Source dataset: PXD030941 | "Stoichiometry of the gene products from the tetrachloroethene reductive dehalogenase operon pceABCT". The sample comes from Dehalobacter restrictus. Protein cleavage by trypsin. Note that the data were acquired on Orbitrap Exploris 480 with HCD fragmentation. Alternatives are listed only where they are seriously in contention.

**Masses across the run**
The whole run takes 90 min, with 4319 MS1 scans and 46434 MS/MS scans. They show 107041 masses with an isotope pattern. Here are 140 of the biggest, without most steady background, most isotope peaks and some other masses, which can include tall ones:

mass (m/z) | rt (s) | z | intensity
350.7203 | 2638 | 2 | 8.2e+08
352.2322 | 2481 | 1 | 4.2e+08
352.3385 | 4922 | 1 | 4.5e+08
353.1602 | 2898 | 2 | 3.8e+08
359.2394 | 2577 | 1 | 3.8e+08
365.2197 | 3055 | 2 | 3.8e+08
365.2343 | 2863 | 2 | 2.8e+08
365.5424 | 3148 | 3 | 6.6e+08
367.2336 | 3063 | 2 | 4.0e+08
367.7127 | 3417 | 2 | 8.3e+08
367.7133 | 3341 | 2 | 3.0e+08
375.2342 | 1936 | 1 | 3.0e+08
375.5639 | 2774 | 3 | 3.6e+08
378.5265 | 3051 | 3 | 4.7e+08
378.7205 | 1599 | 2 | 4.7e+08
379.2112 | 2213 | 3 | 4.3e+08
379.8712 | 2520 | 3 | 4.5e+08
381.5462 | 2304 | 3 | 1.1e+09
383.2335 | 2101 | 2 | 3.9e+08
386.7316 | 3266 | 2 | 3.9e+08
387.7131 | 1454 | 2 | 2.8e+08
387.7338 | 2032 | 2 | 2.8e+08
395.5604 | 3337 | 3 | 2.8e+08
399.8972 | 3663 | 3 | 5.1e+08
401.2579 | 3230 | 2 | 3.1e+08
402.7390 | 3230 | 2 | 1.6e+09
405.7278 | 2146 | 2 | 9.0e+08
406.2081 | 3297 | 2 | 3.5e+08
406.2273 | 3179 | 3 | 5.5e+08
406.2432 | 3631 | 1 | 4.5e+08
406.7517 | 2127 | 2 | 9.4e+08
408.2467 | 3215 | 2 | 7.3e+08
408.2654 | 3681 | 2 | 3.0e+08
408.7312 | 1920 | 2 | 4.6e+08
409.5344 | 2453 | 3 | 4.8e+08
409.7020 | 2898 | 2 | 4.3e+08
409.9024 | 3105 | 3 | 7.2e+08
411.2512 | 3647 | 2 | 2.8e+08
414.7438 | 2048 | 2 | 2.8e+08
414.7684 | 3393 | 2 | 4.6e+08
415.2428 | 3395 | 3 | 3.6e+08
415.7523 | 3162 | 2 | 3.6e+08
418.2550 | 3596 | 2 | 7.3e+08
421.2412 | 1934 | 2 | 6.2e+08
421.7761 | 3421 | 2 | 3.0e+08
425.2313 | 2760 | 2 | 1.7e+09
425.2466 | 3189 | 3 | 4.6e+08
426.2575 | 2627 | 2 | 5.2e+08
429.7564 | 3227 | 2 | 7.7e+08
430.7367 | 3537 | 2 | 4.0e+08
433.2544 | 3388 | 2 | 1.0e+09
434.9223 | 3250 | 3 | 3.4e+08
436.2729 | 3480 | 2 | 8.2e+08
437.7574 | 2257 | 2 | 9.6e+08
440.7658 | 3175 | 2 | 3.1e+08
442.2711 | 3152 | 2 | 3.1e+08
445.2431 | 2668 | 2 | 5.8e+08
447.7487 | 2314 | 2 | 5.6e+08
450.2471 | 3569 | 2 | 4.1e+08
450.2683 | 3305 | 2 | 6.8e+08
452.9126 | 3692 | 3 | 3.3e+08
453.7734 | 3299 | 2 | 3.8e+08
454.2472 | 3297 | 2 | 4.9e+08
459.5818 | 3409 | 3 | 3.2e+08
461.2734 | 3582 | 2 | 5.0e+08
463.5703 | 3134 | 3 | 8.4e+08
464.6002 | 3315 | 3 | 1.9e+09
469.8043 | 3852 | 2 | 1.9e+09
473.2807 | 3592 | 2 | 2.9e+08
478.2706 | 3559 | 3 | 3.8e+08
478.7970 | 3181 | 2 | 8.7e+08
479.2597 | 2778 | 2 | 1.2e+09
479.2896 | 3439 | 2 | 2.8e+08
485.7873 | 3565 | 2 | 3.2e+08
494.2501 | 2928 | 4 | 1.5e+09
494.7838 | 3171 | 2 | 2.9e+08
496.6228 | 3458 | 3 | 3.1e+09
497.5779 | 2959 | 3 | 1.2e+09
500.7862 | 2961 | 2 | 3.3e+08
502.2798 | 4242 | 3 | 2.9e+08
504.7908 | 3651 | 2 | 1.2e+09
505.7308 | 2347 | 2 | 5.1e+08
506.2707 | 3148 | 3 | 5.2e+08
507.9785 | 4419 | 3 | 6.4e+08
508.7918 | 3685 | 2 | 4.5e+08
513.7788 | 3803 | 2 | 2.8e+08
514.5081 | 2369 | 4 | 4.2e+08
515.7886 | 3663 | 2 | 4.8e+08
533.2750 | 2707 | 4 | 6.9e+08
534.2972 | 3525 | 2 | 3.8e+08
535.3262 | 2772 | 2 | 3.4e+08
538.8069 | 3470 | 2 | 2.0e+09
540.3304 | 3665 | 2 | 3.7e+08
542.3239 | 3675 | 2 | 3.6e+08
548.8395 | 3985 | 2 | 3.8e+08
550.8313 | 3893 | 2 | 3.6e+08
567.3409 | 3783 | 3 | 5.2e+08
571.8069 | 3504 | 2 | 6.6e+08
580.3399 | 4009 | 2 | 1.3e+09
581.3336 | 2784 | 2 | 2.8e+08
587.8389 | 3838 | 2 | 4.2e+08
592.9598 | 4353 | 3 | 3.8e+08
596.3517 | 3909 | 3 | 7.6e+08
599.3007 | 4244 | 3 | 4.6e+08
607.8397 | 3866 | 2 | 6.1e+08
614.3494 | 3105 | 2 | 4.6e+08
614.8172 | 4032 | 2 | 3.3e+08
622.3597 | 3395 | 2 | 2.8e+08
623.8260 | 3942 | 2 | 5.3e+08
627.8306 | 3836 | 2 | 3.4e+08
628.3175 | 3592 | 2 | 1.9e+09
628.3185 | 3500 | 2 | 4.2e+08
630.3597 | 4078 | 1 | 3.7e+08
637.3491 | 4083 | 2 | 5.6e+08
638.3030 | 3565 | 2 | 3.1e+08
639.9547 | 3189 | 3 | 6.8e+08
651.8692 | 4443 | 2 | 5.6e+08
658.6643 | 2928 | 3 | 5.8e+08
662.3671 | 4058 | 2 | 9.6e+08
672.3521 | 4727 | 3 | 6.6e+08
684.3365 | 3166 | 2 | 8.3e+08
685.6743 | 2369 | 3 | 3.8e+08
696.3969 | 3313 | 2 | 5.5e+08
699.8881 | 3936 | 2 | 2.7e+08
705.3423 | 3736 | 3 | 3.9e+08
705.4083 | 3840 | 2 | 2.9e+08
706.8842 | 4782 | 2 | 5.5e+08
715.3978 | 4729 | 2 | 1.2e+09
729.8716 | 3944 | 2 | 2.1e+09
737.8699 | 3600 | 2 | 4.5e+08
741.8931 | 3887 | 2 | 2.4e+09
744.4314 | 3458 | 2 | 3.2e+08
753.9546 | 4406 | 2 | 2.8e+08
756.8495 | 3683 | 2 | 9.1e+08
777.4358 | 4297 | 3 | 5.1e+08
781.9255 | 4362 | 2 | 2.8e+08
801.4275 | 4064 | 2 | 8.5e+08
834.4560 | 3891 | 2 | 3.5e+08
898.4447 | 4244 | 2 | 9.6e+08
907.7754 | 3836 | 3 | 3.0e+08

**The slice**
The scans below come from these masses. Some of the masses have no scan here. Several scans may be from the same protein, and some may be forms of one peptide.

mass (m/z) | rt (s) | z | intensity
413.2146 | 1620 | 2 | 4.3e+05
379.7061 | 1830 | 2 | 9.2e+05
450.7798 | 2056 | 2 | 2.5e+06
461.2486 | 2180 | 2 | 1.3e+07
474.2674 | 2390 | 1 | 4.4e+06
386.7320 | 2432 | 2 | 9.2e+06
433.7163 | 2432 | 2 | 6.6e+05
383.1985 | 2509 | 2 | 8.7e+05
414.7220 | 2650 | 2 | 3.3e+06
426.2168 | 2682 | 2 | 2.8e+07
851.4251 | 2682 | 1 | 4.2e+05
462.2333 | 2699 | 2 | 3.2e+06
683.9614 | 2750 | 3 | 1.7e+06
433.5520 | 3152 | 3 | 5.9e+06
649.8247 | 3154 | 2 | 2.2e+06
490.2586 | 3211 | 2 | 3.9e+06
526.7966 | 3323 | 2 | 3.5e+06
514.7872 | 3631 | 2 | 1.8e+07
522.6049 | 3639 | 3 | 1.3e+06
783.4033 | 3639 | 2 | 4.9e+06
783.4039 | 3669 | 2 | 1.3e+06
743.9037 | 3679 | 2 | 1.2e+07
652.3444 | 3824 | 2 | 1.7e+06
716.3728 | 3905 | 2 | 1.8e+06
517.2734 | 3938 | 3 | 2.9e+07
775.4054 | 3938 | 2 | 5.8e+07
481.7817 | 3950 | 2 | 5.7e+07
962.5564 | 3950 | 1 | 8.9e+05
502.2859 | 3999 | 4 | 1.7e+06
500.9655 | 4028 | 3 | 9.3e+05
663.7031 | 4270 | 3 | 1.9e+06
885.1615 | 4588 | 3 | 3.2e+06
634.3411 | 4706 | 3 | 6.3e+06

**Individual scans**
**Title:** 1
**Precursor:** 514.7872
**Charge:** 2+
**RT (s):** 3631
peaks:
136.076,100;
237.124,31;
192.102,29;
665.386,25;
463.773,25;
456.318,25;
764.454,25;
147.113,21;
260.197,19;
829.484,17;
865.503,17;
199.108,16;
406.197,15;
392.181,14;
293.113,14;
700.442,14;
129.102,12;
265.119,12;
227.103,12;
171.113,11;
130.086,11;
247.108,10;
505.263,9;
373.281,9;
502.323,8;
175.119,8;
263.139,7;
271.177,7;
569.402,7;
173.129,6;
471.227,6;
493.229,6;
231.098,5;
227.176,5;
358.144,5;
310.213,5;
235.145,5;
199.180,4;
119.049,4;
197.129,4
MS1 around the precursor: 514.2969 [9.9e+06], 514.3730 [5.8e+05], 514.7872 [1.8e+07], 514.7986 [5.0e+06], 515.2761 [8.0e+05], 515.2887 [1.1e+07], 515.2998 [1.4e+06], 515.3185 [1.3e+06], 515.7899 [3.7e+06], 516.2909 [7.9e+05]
Annotation:
129.102,y1-H2O
130.086,y1-NH3
136.076,imm(Y)
147.113,y1
199.180,int(LI-CO)
227.176,int(LI)
235.145,int(VY-CO)
237.124,a2
247.108,b2-H2O
260.197,y2
263.139,int(VY)
265.119,b2
293.113,int(YE)
373.281,y3
392.181,int(VYE)
406.197,int(YEL)
493.229,int(TVYE)
502.323,y4
505.263,int(VYEL)
665.386,y5
764.454,y6
865.503,y7
Likeliest peptide: YTVYELIK
Est. probability: 0.99
From: Helix-turn-helix domain-containing protein (GQ588_13650, A0A857DJS1)
Likely interfering peptide: TPEMLPVLK/2 at m/z 514.30, with b2 199.108, y4 456.318, y5 569.402, y6 700.442, y7 829.484

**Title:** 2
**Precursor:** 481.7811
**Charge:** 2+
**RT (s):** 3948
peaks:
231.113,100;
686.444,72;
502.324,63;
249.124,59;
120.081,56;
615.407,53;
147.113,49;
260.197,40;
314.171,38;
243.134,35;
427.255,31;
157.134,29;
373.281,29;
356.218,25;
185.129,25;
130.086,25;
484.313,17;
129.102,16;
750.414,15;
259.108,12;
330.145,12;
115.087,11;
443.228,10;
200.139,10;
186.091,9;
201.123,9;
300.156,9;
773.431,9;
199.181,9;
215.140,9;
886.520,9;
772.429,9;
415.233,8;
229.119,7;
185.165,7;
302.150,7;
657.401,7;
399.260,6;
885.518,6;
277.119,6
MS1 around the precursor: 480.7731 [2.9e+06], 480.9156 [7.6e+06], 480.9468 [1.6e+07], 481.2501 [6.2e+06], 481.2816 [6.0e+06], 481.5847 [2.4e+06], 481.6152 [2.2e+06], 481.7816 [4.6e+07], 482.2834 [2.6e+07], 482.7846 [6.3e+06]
Annotation:
120.081,imm(F)
129.102,y1-H2O
130.086,y1-NH3
147.113,y1
157.134,int(AL-CO)
185.129,int(AL)
215.140,int(LE-CO)
243.134,int(LE)
249.124,a2
259.108,b2-H2O
260.197,y2
277.119,b2
314.171,int(ALE)
330.145,b3-H2O
356.218,int(LEL)
373.281,y3
427.255,int(ALEL)
443.228,b4-H2O
484.313,y4-H2O
502.324,y4
615.407,y5
686.444,y6
Likeliest peptide: EFALELIK
Est. probability: 0.99
From: Deoxyribose-phosphate aldolase (deoC, A0A857DHH7)

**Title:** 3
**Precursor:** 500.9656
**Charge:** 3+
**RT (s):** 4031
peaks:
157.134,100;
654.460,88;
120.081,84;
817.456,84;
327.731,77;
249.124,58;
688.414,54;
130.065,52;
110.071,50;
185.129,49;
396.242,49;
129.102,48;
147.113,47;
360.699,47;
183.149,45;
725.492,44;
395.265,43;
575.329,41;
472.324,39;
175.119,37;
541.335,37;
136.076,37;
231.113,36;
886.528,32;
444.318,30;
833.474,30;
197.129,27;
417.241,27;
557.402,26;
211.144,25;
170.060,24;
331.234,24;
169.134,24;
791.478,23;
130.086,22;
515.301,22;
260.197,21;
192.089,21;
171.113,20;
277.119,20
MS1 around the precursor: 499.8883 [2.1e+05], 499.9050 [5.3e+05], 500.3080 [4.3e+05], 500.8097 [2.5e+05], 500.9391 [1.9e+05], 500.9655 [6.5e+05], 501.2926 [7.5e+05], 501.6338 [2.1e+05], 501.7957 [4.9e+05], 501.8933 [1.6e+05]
Annotation:
136.076,imm(Y)
175.119,y1
472.324,y4
Likeliest peptide: YKLDPVEAIAIIR
Est. probability: 0.50
Competing matches: AIELKAC[+57.0215]RALNIK selected as M+1 - 0.10; another sequence or form - 0.40
The fragments do not clearly separate these candidates.
From: PHP domain-containing protein (GQ588_06325, A0A857DI32), if the peptide is right

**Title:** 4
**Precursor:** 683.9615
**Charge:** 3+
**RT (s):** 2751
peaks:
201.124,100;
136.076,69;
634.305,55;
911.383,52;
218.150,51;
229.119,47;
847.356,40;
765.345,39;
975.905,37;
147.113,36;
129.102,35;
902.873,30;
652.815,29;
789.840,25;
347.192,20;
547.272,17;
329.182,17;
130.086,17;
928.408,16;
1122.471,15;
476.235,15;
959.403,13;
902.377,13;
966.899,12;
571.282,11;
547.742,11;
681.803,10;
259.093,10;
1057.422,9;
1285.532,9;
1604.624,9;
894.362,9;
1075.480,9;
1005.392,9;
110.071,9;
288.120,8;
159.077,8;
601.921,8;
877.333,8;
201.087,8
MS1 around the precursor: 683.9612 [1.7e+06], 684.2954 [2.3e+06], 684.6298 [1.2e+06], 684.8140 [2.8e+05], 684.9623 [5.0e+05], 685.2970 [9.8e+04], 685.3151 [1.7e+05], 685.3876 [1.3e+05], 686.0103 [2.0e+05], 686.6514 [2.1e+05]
Annotation:
129.102,y1-H2O
130.086,y1-NH3
136.076,imm(Y)
147.113,y1
159.077,int(SA)
201.087,int(AE)
201.124,a2
218.150,y2
229.119,b2
259.093,int(EE)
288.120,int(SAE)
329.182,a3
347.192,y3
476.235,y4
547.272,y5
634.305,y6
681.803,y11++
765.345,y7
789.840,y13++
847.356,y14++
902.377,y15-H2O++
902.873,y15-NH3++
911.383,y15++
928.408,y8
959.403,b8
966.899,y16-H2O++
975.905,y16++
1122.471,b9
1285.532,b10
Likeliest peptide: VEQDTDRDYYMSAEEAK
Est. probability: 0.99
From: ATP-dependent Clp protease proteolytic subunit (clpP, A0A857DND8)

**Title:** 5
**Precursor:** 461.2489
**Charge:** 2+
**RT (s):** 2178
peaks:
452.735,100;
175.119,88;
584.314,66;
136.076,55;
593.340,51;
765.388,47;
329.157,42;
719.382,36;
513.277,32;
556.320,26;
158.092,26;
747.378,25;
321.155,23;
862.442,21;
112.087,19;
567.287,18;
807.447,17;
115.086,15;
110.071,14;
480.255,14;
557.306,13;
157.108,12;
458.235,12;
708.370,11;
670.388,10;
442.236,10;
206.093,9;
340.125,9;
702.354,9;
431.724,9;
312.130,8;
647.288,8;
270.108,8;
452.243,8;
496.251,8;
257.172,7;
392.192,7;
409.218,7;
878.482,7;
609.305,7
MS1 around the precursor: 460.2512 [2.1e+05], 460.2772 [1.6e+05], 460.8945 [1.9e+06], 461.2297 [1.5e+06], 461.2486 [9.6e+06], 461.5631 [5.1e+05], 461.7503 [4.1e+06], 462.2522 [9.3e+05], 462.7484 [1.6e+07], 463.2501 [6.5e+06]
Annotation:
112.087,imm(R-NH3)
136.076,imm(Y)
157.108,y1-H2O
158.092,y1-NH3
175.119,y1
312.130,b3-NH3
321.155,y2-NH3
329.157,b3
392.192,y3-NH3
409.218,y3
442.236,b4
452.243,precursor-H2O++
452.735,precursor-NH3++
480.255,y4
496.251,b5-NH3
513.277,b5
556.320,a6
567.287,b6-NH3
584.314,b6
593.340,y5
708.370,y6
719.382,a7
747.378,b7
765.388,y7
Likeliest peptide: RGDLAAYR
Est. probability: 0.99
From: Helix-turn-helix domain-containing protein (GQ588_13650, A0A857DJS1)

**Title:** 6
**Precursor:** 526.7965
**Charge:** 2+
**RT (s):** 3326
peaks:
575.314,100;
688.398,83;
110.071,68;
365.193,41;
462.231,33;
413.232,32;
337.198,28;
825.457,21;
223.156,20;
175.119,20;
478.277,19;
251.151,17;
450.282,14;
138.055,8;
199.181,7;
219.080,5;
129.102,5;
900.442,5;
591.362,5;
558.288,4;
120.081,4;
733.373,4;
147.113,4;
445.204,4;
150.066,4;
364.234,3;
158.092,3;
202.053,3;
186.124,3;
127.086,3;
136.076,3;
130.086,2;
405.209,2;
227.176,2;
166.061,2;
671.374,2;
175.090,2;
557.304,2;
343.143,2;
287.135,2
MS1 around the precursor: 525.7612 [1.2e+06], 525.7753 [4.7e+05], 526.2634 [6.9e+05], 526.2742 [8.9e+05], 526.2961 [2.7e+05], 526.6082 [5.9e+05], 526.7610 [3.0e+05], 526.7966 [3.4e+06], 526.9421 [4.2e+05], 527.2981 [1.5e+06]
Annotation:
110.071,imm(H)
158.092,y1-NH3
175.119,y1
199.181,int(II-CO)
223.156,int(LH-CO)
227.176,int(II)
251.151,int(LH)
287.135,y2-NH3
337.198,a4
364.234,int(LHI)
365.193,b4
405.209,y3
413.232,y7++
445.204,y4-NH3
450.282,a5
462.231,y4
478.277,b5
557.304,y5-H2O
558.288,y5-NH3
575.314,y5
591.362,b6
671.374,y6-NH3
688.398,y6
825.457,y7
Likeliest peptide: GGLHIIGTER
Est. probability: 0.99

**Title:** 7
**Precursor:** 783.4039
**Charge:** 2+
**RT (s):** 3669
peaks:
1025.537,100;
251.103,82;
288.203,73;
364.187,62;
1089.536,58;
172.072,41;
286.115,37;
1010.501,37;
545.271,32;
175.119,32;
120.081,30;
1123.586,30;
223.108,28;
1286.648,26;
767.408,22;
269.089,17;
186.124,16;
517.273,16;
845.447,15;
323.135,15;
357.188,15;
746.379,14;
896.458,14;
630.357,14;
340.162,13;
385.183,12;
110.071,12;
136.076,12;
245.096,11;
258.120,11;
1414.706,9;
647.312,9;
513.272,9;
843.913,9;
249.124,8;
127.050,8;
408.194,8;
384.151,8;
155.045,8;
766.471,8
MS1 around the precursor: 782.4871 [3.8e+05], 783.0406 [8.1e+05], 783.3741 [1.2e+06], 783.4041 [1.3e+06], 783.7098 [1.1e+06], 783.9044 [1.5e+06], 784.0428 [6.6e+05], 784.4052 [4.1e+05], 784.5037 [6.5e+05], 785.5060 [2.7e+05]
Annotation:
136.076,imm(Y)
175.119,y1
223.108,a2
251.103,b2
364.187,b3
513.272,y9-CH4SO++
545.271,y9++
647.312,y5
746.379,y6
845.447,y7
1025.537,y9-CH4SO
1089.536,y9
Likeliest peptide: SYLIPM[+15.9949]VVEQTNR
Est. probability: 0.99
From: ATP-dependent Clp protease proteolytic subunit (clpP, A0A857DND8)
Likely interfering peptide: GNNVFEGSGAQYLNEHLNDLR/3 at m/z 783.04, with b2 172.072, b3 286.115, y2 288.203, b4 385.183, y4 517.273, y5 630.357, y7 896.458, y8 1010.501, y9 1123.586, y10 1286.648, y11 1414.706

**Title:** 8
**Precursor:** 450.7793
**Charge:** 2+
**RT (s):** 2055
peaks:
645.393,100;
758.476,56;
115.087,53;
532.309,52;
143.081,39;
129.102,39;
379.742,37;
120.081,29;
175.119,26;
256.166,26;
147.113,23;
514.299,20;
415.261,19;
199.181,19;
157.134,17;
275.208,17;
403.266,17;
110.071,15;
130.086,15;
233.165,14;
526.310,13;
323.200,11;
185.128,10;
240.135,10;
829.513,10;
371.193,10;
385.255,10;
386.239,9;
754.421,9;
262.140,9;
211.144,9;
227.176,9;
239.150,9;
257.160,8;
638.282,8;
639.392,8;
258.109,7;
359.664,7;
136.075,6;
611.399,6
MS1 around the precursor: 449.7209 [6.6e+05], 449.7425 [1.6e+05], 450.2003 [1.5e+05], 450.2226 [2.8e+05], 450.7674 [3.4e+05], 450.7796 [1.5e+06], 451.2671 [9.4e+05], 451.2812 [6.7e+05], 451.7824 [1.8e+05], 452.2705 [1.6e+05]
Annotation:
115.087,a2
129.102,y1-H2O
130.086,y1-NH3
143.081,b2
147.113,y1
157.134,int(AL-CO)
185.128,int(AL)
199.181,int(LL-CO)
227.176,int(LL)
256.166,b3
257.160,int(QK)
258.109,int(EQ)
275.208,y2
323.200,y5++
371.193,int(LEQ)
379.742,y6++
385.255,y3-H2O
386.239,y3-NH3
403.266,y3
415.261,y7++
514.299,y4-H2O
532.309,y4
645.393,y5
758.476,y6
829.513,y7
Likeliest peptide: AALLEQKK
Est. probability: 0.99
From: ATP-dependent Clp protease proteolytic subunit (clpP, A0A857DND8)

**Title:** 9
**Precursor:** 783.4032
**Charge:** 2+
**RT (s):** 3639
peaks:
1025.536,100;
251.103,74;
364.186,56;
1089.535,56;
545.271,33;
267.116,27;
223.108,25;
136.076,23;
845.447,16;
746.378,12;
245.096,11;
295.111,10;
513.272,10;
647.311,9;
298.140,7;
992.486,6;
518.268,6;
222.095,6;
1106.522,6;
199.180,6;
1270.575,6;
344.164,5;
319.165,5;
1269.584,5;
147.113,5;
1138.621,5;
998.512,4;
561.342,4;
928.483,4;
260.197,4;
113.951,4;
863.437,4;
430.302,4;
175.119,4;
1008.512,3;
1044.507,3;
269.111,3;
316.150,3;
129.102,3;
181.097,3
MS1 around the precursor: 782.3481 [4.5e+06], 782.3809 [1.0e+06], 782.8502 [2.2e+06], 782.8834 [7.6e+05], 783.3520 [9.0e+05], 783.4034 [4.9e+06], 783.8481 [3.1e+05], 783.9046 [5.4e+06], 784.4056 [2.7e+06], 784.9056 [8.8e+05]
The same precursor as scan 7 and at about the same time. Recurring here: scan 7's b2, b3, y1, y5, y6, y7, y9 and y9++.
Annotation:
136.076,imm(Y)
175.119,y1
223.108,a2
245.096,int(PM[+15.9949])
251.103,b2
344.164,int(PM[+15.9949]V)
364.186,b3
513.272,y9-CH4SO++
518.268,y4
545.271,y9++
647.311,y5
746.378,y6
845.447,y7
928.483,y8-CH4SO
992.486,y8
1025.536,y9-CH4SO
1089.535,y9
1138.621,y10-CH4SO
Likeliest peptide: SYLIPM[+15.9949]VVEQTNR
Est. probability: 0.99
From: ATP-dependent Clp protease proteolytic subunit (clpP, A0A857DND8)

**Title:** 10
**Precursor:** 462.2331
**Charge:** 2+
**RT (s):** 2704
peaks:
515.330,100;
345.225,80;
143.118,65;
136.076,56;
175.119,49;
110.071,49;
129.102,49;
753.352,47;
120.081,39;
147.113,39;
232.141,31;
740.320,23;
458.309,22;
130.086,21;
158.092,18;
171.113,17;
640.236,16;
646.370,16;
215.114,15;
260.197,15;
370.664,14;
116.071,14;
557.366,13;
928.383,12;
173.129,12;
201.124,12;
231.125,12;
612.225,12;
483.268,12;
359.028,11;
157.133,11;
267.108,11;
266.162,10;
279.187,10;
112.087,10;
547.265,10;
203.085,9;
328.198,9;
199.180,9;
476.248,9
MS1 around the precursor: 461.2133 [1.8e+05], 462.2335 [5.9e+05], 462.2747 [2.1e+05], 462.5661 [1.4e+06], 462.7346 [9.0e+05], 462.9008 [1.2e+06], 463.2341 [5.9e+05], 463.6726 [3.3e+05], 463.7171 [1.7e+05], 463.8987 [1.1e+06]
Annotation:
112.087,imm(R-NH3)
136.076,imm(Y)
143.118,a2
158.092,y1-NH3
171.113,b2
175.119,y1
476.248,y4
753.352,y7
Likeliest peptide: GLGGYDVSR
Est. probability: 0.90
From: Helix-turn-helix domain-containing protein (GQ588_13650, A0A857DJS1)
Likely interfering peptide: KHETEDMGILGR/3 at m/z 462.57, with y2 232.141, b2 266.162, y3 345.225, y4 458.309, y5 515.330, y6 646.370, b6 740.320, b8 928.383

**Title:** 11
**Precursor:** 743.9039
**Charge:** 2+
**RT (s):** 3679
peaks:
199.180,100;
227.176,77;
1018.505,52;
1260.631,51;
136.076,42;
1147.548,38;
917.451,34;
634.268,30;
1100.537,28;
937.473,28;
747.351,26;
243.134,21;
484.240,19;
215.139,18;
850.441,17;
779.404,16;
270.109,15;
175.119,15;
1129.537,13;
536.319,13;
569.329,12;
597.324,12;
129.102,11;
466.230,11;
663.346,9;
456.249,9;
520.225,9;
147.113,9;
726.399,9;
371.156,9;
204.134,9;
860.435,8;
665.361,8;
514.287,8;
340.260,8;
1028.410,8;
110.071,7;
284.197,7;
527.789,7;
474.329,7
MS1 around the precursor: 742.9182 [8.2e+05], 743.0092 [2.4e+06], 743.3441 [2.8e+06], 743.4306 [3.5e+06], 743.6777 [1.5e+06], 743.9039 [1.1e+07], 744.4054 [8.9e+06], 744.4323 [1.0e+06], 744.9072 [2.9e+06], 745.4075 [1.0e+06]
Annotation:
129.102,y1-H2O
147.113,y1
199.180,a2
215.139,int(IE-CO)
227.176,b2
243.134,int(IE)
284.197,int(GLL)
340.260,b3
520.225,y4
634.268,y5
747.351,y6
860.435,y7
917.451,y8
1018.505,y9
1129.537,y10-H2O
1147.548,y10
1260.631,y11
Likeliest peptide: IIIETGLLNEDEK
Est. probability: 0.99
From: Deoxyribose-phosphate aldolase (deoC, A0A857DHH7)

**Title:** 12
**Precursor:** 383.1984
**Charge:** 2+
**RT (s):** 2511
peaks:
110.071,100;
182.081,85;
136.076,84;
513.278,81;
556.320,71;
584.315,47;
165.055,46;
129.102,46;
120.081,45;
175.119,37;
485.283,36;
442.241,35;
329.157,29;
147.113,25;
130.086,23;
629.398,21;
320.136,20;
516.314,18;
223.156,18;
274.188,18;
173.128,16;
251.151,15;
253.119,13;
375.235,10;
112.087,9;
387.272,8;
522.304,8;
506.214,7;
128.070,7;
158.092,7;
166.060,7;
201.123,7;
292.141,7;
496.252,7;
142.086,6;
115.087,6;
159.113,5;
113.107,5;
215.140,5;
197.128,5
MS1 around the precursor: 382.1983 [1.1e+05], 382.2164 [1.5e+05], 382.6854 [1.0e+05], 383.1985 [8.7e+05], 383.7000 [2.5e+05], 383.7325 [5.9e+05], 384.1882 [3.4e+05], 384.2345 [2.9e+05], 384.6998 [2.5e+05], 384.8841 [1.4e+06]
Compared with scan 5, the neutral mass is about 156.10 Da lighter. Recurring here: scan 5's b3, b4, b5 and b6. Shifted by that mass: scan 5's y3 to 253.119 (y2 here).
Annotation:
112.087,imm(R-NH3)
136.076,imm(Y)
182.081,y1
253.119,y2
329.157,b3
442.241,b4
485.283,a5
496.252,b5-NH3
513.278,b5
556.320,a6
584.315,b6
Likeliest peptide: RGDLAAY
Est. probability: 0.90
From: Helix-turn-helix domain-containing protein (GQ588_13650, A0A857DJS1)

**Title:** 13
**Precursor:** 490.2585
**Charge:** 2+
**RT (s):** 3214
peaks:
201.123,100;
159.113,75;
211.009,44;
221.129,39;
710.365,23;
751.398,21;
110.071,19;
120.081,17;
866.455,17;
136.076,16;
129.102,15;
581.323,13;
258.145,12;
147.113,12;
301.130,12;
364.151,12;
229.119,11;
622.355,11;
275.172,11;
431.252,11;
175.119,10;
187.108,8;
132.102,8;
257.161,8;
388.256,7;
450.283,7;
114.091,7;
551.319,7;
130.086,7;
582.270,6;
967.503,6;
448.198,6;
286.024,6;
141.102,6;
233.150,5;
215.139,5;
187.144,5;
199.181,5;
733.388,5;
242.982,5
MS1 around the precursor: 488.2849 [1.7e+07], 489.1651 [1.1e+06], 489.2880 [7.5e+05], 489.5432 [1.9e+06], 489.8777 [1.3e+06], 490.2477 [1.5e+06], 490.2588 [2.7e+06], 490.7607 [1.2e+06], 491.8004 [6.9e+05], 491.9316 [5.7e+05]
Annotation:
129.102,y1-H2O
130.086,y1-NH3
136.076,imm(Y)
147.113,y1
201.123,a2
229.119,b2
257.161,y2-H2O
258.145,y2-NH3
275.172,y2
364.151,int(EAY)
388.256,y3
551.319,y4
622.355,y5
733.388,y6-H2O
751.398,y6
Likeliest peptide: DIEAYIQK
Est. probability: 0.98
From: Helix-turn-helix domain-containing protein (GQ588_13650, A0A857DJS1)

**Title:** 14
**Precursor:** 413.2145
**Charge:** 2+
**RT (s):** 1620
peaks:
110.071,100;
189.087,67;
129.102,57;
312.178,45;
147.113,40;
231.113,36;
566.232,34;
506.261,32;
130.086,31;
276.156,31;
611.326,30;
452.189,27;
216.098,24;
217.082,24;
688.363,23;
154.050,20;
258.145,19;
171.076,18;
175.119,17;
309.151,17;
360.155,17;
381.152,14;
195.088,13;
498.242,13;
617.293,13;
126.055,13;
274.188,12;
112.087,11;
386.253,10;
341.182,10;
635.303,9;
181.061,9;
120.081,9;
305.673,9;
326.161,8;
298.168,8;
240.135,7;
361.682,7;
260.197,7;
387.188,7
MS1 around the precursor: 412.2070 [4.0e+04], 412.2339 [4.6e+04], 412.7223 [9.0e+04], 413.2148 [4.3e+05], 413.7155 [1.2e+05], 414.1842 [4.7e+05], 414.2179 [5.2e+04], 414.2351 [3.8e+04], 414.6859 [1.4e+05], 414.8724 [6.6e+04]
Annotation:
110.071,imm(H)
129.102,y1-H2O
130.086,y1-NH3
147.113,y1
195.088,b2
260.197,y2
381.152,b4
452.189,b5
566.232,b6
688.363,y7
Likeliest peptide: HGDAANLK
Est. probability: 0.99
From: PHP domain-containing protein (GQ588_06325, A0A857DI32)

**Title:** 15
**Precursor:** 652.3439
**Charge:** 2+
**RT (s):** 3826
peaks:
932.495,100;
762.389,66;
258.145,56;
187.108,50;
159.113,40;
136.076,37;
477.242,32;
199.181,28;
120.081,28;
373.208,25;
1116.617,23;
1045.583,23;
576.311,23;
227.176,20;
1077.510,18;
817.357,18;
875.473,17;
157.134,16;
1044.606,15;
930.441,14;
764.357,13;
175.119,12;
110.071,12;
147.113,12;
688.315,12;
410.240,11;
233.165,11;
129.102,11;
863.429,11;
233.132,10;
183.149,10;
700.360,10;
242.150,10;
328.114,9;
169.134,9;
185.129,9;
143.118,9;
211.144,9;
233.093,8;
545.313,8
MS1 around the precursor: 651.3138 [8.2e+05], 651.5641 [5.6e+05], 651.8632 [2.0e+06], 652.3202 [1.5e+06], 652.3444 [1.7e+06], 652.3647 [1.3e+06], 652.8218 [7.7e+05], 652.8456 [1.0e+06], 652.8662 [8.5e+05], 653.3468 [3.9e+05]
Annotation:
120.081,imm(F)
129.102,y1-H2O
147.113,y1
199.181,a2
227.176,b2
258.145,y2-H2O
373.208,y3
688.315,y6
817.357,y7
930.441,y8
1077.510,y9
Likeliest peptide: LLFLEAEDPEK
Est. probability: 0.99
From: ATP-dependent Clp protease proteolytic subunit (clpP, A0A857DND8)

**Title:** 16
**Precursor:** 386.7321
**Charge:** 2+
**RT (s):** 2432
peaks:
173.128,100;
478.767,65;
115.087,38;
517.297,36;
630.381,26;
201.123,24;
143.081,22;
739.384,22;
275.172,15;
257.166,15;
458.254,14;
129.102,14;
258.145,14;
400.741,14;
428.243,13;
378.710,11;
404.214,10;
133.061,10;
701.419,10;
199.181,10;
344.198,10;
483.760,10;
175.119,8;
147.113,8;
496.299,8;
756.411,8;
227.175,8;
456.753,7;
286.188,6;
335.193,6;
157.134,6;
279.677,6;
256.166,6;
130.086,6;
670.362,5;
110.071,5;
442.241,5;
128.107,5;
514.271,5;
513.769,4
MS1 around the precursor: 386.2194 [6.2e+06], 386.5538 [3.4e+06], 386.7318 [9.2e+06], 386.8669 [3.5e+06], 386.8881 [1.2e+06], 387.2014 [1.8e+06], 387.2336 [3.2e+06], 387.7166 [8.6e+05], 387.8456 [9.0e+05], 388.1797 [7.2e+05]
Relative to scan 8, this peptide measures about 128.09 Da lighter. Recurring here: that scan's b2, b3 and y1. Moved by the same mass: that scan's y3 to 275.172 (y2 here), y4 to 404.214 (y3 here), y5 to 517.297 (y4 here), y6 to 630.381 (y5 here), y7 to 701.419 (y6 here).
Annotation:
115.087,a2
129.102,y1-H2O
130.086,y1-NH3
143.081,b2
147.113,y1
256.166,b3
258.145,y2-NH3
275.172,y2
404.214,y3
517.297,y4
630.381,y5
701.419,y6
Likeliest peptide: AALLEQK
Est. probability: 0.99
From: ATP-dependent Clp protease proteolytic subunit (clpP, A0A857DND8)

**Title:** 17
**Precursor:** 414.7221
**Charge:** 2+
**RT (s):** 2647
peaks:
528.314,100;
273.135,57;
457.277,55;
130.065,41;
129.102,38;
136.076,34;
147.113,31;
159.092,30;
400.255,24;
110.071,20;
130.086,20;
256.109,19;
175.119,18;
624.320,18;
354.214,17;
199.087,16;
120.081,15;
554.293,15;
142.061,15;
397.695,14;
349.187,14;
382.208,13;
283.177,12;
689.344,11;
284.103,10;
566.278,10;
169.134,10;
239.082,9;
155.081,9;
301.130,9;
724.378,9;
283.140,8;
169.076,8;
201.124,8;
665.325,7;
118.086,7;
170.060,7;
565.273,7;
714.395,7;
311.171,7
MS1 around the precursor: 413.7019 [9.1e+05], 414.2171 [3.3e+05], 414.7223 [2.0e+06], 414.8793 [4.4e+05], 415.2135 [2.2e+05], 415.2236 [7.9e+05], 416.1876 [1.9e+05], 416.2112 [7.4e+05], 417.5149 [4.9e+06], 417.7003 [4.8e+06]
Annotation:
129.102,y1-H2O
130.086,y1-NH3
147.113,y1
155.081,int(GP)
159.092,imm(W)
273.135,a2
283.140,int(AGPG)
284.103,b2-NH3
301.130,b2
311.171,int(GPGV)
349.187,y7-NH3++
400.255,y4
457.277,y5
528.314,y6
714.395,y7
Likeliest peptide: NWAGPGVK
Est. probability: 0.99
From: Deoxyribose-phosphate aldolase (deoC, A0A857DHH7)

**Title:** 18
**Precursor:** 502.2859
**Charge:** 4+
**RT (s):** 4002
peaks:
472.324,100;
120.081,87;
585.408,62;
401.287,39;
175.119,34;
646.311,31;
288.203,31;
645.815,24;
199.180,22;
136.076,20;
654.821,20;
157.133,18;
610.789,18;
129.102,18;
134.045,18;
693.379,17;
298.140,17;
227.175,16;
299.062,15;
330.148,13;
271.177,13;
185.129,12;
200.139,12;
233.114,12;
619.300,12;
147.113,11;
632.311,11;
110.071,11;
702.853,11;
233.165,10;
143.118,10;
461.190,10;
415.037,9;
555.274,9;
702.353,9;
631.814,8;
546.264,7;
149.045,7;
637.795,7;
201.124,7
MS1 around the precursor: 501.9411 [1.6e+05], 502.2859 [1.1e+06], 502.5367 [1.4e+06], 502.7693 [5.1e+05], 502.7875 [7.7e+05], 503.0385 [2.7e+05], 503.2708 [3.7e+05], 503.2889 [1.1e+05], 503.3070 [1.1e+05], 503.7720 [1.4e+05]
Annotation:
110.071,imm(H)
120.081,imm(F)
157.133,int(AL-CO)
175.119,y1
185.129,int(AL)
199.180,int(LL-CO)
227.175,int(LL)
271.177,y2-NH3
288.203,y2
401.287,y3
472.324,y4
546.264,b9-H2O++
555.274,b9++
585.408,y5
610.789,b10-NH3++
619.300,b10++
645.815,b11-H2O++
646.311,b11-NH3++
654.821,b11++
702.353,b12-H2O++
702.853,b12-NH3++
Likeliest peptide: QEDLNKPHFQALLAIIR
Est. probability: 0.99
From: Helix-turn-helix domain-containing protein (GQ588_13650, A0A857DJS1)

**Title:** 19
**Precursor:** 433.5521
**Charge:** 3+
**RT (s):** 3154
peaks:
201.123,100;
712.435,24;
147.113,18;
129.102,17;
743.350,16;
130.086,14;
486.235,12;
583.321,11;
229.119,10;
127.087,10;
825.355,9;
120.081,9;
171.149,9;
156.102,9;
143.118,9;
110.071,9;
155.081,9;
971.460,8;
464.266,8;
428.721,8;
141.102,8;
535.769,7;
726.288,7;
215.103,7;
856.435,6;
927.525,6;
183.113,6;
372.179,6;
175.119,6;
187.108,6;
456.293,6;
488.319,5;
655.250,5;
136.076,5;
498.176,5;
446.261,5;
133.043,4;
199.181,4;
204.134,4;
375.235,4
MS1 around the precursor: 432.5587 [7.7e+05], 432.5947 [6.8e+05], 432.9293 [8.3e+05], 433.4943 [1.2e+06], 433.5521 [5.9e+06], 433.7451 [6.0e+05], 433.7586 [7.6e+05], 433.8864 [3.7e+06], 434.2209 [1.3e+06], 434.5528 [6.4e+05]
Annotation:
110.071,imm(H)
129.102,y1-H2O
130.086,y1-NH3
133.043,imm(C(cam))
147.113,y1
187.108,int(VD-CO)
201.123,a2
215.103,int(VD)
229.119,b2
372.179,y6++
428.721,y7++
446.261,y4
486.235,y8++
498.176,int(C[+57.0215]HEA)
535.769,y9++
583.321,y5
743.350,y6
856.435,y7
971.460,y8
Likeliest peptide: DIVDLC[+57.0215]HEAVK
Est. probability: 0.99
From: Deoxyribose-phosphate aldolase (deoC, A0A857DHH7)

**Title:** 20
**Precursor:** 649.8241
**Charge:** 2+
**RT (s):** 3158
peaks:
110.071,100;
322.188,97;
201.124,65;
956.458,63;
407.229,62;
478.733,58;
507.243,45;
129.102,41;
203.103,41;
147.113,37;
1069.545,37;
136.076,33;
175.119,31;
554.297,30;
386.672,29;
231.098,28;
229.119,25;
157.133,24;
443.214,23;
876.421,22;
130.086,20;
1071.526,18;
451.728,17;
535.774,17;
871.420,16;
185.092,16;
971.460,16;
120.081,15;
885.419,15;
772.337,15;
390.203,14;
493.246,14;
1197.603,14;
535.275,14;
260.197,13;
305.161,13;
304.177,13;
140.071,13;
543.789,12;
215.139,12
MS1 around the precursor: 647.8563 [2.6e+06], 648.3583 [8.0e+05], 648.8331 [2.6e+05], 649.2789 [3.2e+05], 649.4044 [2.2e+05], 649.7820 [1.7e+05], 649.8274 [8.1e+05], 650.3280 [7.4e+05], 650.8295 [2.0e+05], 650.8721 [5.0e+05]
Same neutral mass as scan 19, in a different charge state and at about the same time. Shared peaks include that scan's b2, y1, y8 and y9++.
Annotation:
110.071,imm(H)
129.102,y1-H2O
130.086,y1-NH3
147.113,y1
201.124,a2
229.119,b2
443.214,b4
535.774,y9++
971.460,y8
Likeliest peptide: DIVDLC[+57.0215]HEAVK
Est. probability: 0.90
From: Deoxyribose-phosphate aldolase (deoC, A0A857DHH7)

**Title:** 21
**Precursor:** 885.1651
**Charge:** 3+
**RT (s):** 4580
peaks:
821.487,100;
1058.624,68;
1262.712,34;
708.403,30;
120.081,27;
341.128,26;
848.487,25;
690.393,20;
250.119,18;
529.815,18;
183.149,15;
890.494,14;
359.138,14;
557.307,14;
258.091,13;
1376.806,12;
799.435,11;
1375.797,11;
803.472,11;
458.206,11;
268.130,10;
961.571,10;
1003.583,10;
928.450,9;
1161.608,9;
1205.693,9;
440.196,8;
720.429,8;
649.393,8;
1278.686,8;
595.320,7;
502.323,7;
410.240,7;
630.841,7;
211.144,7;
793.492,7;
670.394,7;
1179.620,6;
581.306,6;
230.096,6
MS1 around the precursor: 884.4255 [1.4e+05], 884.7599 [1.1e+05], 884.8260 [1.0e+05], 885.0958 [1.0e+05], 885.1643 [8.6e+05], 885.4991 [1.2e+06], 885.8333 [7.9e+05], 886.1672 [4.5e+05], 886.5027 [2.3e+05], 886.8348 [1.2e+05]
Annotation:
120.081,imm(F)
183.149,int(IP-CO)
211.144,int(IP)
230.096,int(PC[+57.0215]-CO)
258.091,int(PC[+57.0215])
341.128,int(PC[+57.0215]T-H2O)
359.138,int(PC[+57.0215]T)
410.240,int(PLGAA)
458.206,int(PC[+57.0215]TV)
502.323,y4
529.815,y10++
557.307,int(PLGAAF)
581.306,b11-H2O++
630.841,b12-H2O++
649.393,y5
690.393,b7-H2O
708.403,b7
720.429,y6
793.492,a8
803.472,b8-H2O
821.487,b8
848.487,y8
961.571,y9
1058.624,y10
1161.608,b11-H2O
1179.620,b11
1205.693,y11
1262.712,y12
1278.686,b12
1375.797,y13
1376.806,y13 isotope
Likeliest peptide: LLHGTSVIPC[+57.0215]TVIGFPLGAAFIEIK
Est. probability: 0.99
From: Deoxyribose-phosphate aldolase (deoC, A0A857DHH7)

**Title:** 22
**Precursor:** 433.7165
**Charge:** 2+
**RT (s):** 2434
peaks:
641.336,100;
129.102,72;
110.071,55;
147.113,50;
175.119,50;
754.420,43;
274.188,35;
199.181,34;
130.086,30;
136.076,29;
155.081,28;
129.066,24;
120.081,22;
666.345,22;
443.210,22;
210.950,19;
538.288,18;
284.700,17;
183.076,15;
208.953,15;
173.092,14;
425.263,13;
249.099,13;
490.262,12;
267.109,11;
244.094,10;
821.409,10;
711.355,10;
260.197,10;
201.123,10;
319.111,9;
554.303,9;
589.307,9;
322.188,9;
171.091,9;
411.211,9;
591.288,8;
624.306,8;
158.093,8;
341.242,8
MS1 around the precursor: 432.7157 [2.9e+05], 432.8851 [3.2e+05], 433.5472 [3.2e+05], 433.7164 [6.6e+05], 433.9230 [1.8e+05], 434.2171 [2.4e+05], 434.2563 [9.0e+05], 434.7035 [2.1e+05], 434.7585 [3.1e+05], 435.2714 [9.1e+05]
Annotation:
129.102,y1-H2O
130.086,y1-NH3
136.076,imm(Y)
147.113,y1
173.092,a2
183.076,b2-H2O
244.094,int(GAD)
260.197,y2
538.288,y4
666.345,y6
Likeliest peptide: EAGADYIK
Est. probability: 0.99
From: Deoxyribose-phosphate aldolase (deoC, A0A857DHH7)
Likely interfering peptide: ILSEHLR/2 at m/z 434.26, with y1 175.119, y3 425.263, y4 554.303, y5 641.336, y6 754.420

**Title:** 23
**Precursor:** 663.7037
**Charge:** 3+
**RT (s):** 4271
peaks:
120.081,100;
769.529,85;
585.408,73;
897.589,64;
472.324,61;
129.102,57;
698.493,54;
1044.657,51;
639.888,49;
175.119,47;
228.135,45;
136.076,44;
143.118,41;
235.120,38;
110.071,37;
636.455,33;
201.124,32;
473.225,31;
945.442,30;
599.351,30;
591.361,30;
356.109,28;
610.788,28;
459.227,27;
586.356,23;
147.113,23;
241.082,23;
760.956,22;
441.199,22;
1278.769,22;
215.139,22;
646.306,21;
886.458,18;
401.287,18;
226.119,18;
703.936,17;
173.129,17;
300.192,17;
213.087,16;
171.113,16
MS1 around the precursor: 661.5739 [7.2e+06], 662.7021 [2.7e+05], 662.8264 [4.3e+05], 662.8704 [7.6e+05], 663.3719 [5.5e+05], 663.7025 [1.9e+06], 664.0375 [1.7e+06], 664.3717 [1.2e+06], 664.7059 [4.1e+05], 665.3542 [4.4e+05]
Against scan 18, the neutral mass is about 17.03 Da lighter. The peaks in common include scan 18's y1, y3, y4 and y5. Shifted by that mass, divided by the ion's charge: that scan's b10++ to 610.788, b11++ to 646.306.
Annotation:
110.071,imm(H)
120.081,imm(F)
175.119,y1
213.087,a2
228.135,int(LN)
235.120,int(PH)
241.082,b2
356.109,b3
401.287,y3
472.324,y4
473.225,b8++
585.408,y5
591.361,y10++
610.788,b10++
639.888,y11++
646.306,b11++
698.493,y6
703.936,y12++
760.956,y13++
769.529,y7
897.589,y8
945.442,b8
1044.657,y9
1278.769,y11
Likeliest peptide: [-17.0265]-QEDLNKPHFQALLAIIR
Est. probability: 0.99
From: Helix-turn-helix domain-containing protein (GQ588_13650, A0A857DJS1)

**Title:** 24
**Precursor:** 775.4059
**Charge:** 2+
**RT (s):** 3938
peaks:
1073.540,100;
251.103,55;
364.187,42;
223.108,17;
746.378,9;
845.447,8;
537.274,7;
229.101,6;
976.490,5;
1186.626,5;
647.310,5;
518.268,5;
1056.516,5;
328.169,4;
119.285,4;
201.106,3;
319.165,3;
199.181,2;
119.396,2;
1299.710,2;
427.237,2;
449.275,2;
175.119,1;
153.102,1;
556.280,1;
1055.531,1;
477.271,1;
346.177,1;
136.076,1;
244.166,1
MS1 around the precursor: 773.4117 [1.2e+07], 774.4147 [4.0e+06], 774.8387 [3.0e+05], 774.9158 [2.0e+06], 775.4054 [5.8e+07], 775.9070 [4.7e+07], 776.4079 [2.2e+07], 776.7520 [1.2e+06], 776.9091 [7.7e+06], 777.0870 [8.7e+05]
Compared with scan 9, this peptide measures about 15.99 Da lighter. The peaks in common include scan 9's b2, b3, y1, y4, y5, y6 and y7. Moved by the same mass, divided by the ion's charge: scan 9's y8 to 976.490, y9 to 1073.540, y9++ to 537.274.
Annotation:
136.076,imm(Y)
175.119,y1
201.106,int(PM-CO)
223.108,a2
229.101,int(PM)
251.103,b2
328.169,int(PMV)
346.177,b3-H2O
364.187,b3
427.237,int(PMVV)
449.275,a4
477.271,b4
518.268,y4
537.274,y9++
556.280,int(PMVVE)
647.310,y5
746.378,y6
845.447,y7
976.490,y8
1055.531,y9-H2O
1056.516,y9-NH3
1073.540,y9
1186.626,y10
1299.710,y11
Likeliest peptide: SYLIPMVVEQTNR
Est. probability: 0.99
From: ATP-dependent Clp protease proteolytic subunit (clpP, A0A857DND8)

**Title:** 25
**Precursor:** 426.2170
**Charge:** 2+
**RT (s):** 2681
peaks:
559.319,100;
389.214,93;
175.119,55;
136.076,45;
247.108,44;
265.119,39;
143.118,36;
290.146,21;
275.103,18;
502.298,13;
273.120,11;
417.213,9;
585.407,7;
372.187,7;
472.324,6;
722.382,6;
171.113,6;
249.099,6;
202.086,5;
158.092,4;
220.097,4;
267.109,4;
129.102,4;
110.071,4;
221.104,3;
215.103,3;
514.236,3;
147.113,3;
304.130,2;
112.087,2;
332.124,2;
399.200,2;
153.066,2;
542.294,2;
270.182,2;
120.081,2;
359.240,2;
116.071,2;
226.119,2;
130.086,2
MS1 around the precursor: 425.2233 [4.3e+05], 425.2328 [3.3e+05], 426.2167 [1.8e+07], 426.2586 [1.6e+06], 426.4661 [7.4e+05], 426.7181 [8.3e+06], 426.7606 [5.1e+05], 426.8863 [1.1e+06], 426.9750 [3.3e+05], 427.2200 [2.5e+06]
Annotation:
112.087,imm(R-NH3)
136.076,imm(Y)
143.118,int(GI-CO)
158.092,y1-NH3
171.113,int(GI)
175.119,y1
215.103,int(VD)
265.119,a2
270.182,int(GIV)
273.120,y2-NH3
275.103,b2-H2O
290.146,y2
332.124,b3-H2O
372.187,y3-NH3
389.214,y3
417.213,precursor-H2O++
502.298,y4
542.294,y5-NH3
559.319,y5
722.382,y6
Likeliest peptide: EYGIVDR
Est. probability: 0.99
From: ATP-dependent Clp protease proteolytic subunit (clpP, A0A857DND8)

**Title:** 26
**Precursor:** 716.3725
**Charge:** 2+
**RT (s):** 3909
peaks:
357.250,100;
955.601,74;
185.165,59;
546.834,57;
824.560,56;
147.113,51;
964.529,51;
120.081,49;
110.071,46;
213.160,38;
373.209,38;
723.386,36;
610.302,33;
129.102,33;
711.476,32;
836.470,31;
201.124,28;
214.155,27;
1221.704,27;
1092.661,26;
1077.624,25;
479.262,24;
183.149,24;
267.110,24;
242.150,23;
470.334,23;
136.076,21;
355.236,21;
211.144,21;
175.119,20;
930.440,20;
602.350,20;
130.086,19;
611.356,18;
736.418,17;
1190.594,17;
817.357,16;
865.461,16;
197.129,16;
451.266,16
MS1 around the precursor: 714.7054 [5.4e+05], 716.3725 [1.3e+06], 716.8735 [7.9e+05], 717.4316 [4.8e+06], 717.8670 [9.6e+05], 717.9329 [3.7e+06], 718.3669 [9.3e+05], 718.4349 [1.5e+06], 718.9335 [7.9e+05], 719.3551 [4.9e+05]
Relative to scan 15, this peptide measures about 128.06 Da heavier. Recurring here: that scan's y1, y3, y7 and y8. Shifted by that mass: that scan's b2 to 355.236 (b3 here).
Annotation:
120.081,imm(F)
129.102,y1-H2O
130.086,y1-NH3
147.113,y1
214.155,a2
242.150,b2
355.236,b3
373.209,y3
817.357,y7
930.440,y8
1190.594,y10
Likeliest peptide: QLLFLEAEDPEK
Est. probability: 0.99
From: ATP-dependent Clp protease proteolytic subunit (clpP, A0A857DND8)

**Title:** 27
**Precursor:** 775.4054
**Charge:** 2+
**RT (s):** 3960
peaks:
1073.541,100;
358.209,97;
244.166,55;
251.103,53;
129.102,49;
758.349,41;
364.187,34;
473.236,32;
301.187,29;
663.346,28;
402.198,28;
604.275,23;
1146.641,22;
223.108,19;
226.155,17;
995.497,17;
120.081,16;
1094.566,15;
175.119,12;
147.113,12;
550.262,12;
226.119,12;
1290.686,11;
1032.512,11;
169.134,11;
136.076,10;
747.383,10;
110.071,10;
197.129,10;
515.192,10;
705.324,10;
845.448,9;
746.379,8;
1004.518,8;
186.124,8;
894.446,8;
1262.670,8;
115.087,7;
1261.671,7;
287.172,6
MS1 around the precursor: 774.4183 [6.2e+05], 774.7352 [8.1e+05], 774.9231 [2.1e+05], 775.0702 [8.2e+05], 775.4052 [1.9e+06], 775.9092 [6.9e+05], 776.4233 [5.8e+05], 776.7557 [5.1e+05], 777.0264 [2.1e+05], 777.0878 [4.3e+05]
Same precursor as scan 24 and at about the same time. Shared peaks include that scan's b2, b3, y1, y6, y7 and y9.
Annotation:
136.076,imm(Y)
175.119,y1
223.108,a2
251.103,b2
364.187,b3
746.379,y6
845.448,y7
1073.541,y9
Likeliest peptide: SYLIPMVVEQTNR
Est. probability: 0.99
From: ATP-dependent Clp protease proteolytic subunit (clpP, A0A857DND8)
Likely interfering peptide: TGKDPIEVFETALK/2 at m/z 774.42, with y1 147.113, b3 287.172, b4 402.198, y10 1146.641, y11 1261.671

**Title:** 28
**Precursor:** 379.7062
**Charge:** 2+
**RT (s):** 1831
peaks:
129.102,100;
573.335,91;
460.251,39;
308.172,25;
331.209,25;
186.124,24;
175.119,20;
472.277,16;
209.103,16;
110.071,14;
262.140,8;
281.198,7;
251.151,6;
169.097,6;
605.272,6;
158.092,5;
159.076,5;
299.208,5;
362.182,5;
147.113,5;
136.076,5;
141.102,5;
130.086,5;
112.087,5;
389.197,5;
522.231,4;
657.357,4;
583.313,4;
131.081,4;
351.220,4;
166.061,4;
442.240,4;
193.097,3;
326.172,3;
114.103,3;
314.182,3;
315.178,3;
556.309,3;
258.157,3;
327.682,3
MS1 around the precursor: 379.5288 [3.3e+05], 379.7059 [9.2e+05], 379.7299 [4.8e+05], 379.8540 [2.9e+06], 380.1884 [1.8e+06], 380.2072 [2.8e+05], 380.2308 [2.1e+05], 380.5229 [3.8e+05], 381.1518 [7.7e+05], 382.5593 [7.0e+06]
Annotation:
129.102,y1-H2O
130.086,y1-NH3
131.081,a2
147.113,y1
159.076,b2
262.140,y2
472.277,y4
583.313,y5-NH3
657.357,y6
Likeliest peptide: TGQPLDK
Est. probability: 0.90
From: ATP-dependent Clp protease proteolytic subunit (clpP, A0A857DND8)

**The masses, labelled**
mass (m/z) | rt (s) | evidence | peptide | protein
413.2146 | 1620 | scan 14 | HGDAANLK | PHP domain-containing protein (A0A857DI32)
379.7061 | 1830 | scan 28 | TGQPLDK | clpP
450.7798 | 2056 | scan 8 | AALLEQKK | clpP
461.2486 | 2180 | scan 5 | RGDLAAYR | Helix-turn-helix domain-containing protein (A0A857DJS1)
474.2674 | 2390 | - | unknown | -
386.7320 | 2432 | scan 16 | AALLEQK | clpP
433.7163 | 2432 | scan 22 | EAGADYIK | deoC
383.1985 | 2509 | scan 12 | RGDLAAY | Helix-turn-helix domain-containing protein (A0A857DJS1)
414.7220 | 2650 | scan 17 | NWAGPGVK | deoC
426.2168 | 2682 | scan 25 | EYGIVDR | clpP
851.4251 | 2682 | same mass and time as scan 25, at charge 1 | EYGIVDR | clpP
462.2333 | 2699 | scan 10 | GLGGYDVSR | Helix-turn-helix domain-containing protein (A0A857DJS1)
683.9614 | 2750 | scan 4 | VEQDTDRDYYMSAEEAK | clpP
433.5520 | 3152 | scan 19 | DIVDLC[+57.0215]HEAVK | deoC
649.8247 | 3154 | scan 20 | DIVDLC[+57.0215]HEAVK | deoC
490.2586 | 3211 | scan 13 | DIEAYIQK | Helix-turn-helix domain-containing protein (A0A857DJS1)
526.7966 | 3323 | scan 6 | GGLHIIGTER | -
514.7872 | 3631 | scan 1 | YTVYELIK | Helix-turn-helix domain-containing protein (A0A857DJS1)
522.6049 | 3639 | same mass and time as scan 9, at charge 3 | SYLIPM[+15.9949]VVEQTNR | clpP
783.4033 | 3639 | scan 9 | SYLIPM[+15.9949]VVEQTNR | clpP
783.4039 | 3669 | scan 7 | SYLIPM[+15.9949]VVEQTNR | clpP
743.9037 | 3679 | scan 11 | IIIETGLLNEDEK | deoC
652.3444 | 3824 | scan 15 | LLFLEAEDPEK | clpP
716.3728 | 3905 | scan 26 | QLLFLEAEDPEK | clpP
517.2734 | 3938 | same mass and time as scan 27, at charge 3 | SYLIPMVVEQTNR | clpP
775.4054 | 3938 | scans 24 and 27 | SYLIPMVVEQTNR | clpP
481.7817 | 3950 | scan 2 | EFALELIK | deoC
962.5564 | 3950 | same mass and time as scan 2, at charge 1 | EFALELIK | deoC
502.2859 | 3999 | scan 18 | QEDLNKPHFQALLAIIR | Helix-turn-helix domain-containing protein (A0A857DJS1)
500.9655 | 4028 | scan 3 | YKLDPVEAIAIIR (uncertain) | PHP domain-containing protein (A0A857DI32), if the peptide is right
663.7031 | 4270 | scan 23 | [-17.0265]-QEDLNKPHFQALLAIIR | Helix-turn-helix domain-containing protein (A0A857DJS1)
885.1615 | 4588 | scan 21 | LLHGTSVIPC[+57.0215]TVIGFPLGAAFIEIK | deoC
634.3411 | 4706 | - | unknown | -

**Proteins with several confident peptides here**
- Scans 1, 5, 10, 12, 13, 18 and 23: 6 peptides of Helix-turn-helix domain-containing protein (GQ588_13650, A0A857DJS1). These scans cover residues 21-36, 47-54, 277-293 and 303-311 of its 317 residues.
- Scans 2, 11, 17, 19, 20, 21 and 22: 6 peptides of Deoxyribose-phosphate aldolase (deoC, A0A857DHH7). These scans cover residues 20-30, 49-73, 125-137, 146-153, 172-179 and 190-197 of its 213 residues.
- Scans 4, 7, 8, 9, 15, 16, 24, 25, 26, 27 and 28: 8 peptides of ATP-dependent Clp protease proteolytic subunit (clpP, A0A857DND8). These scans cover residues 2-14, 48-59, 162-192 and 197-204 of its 209 residues.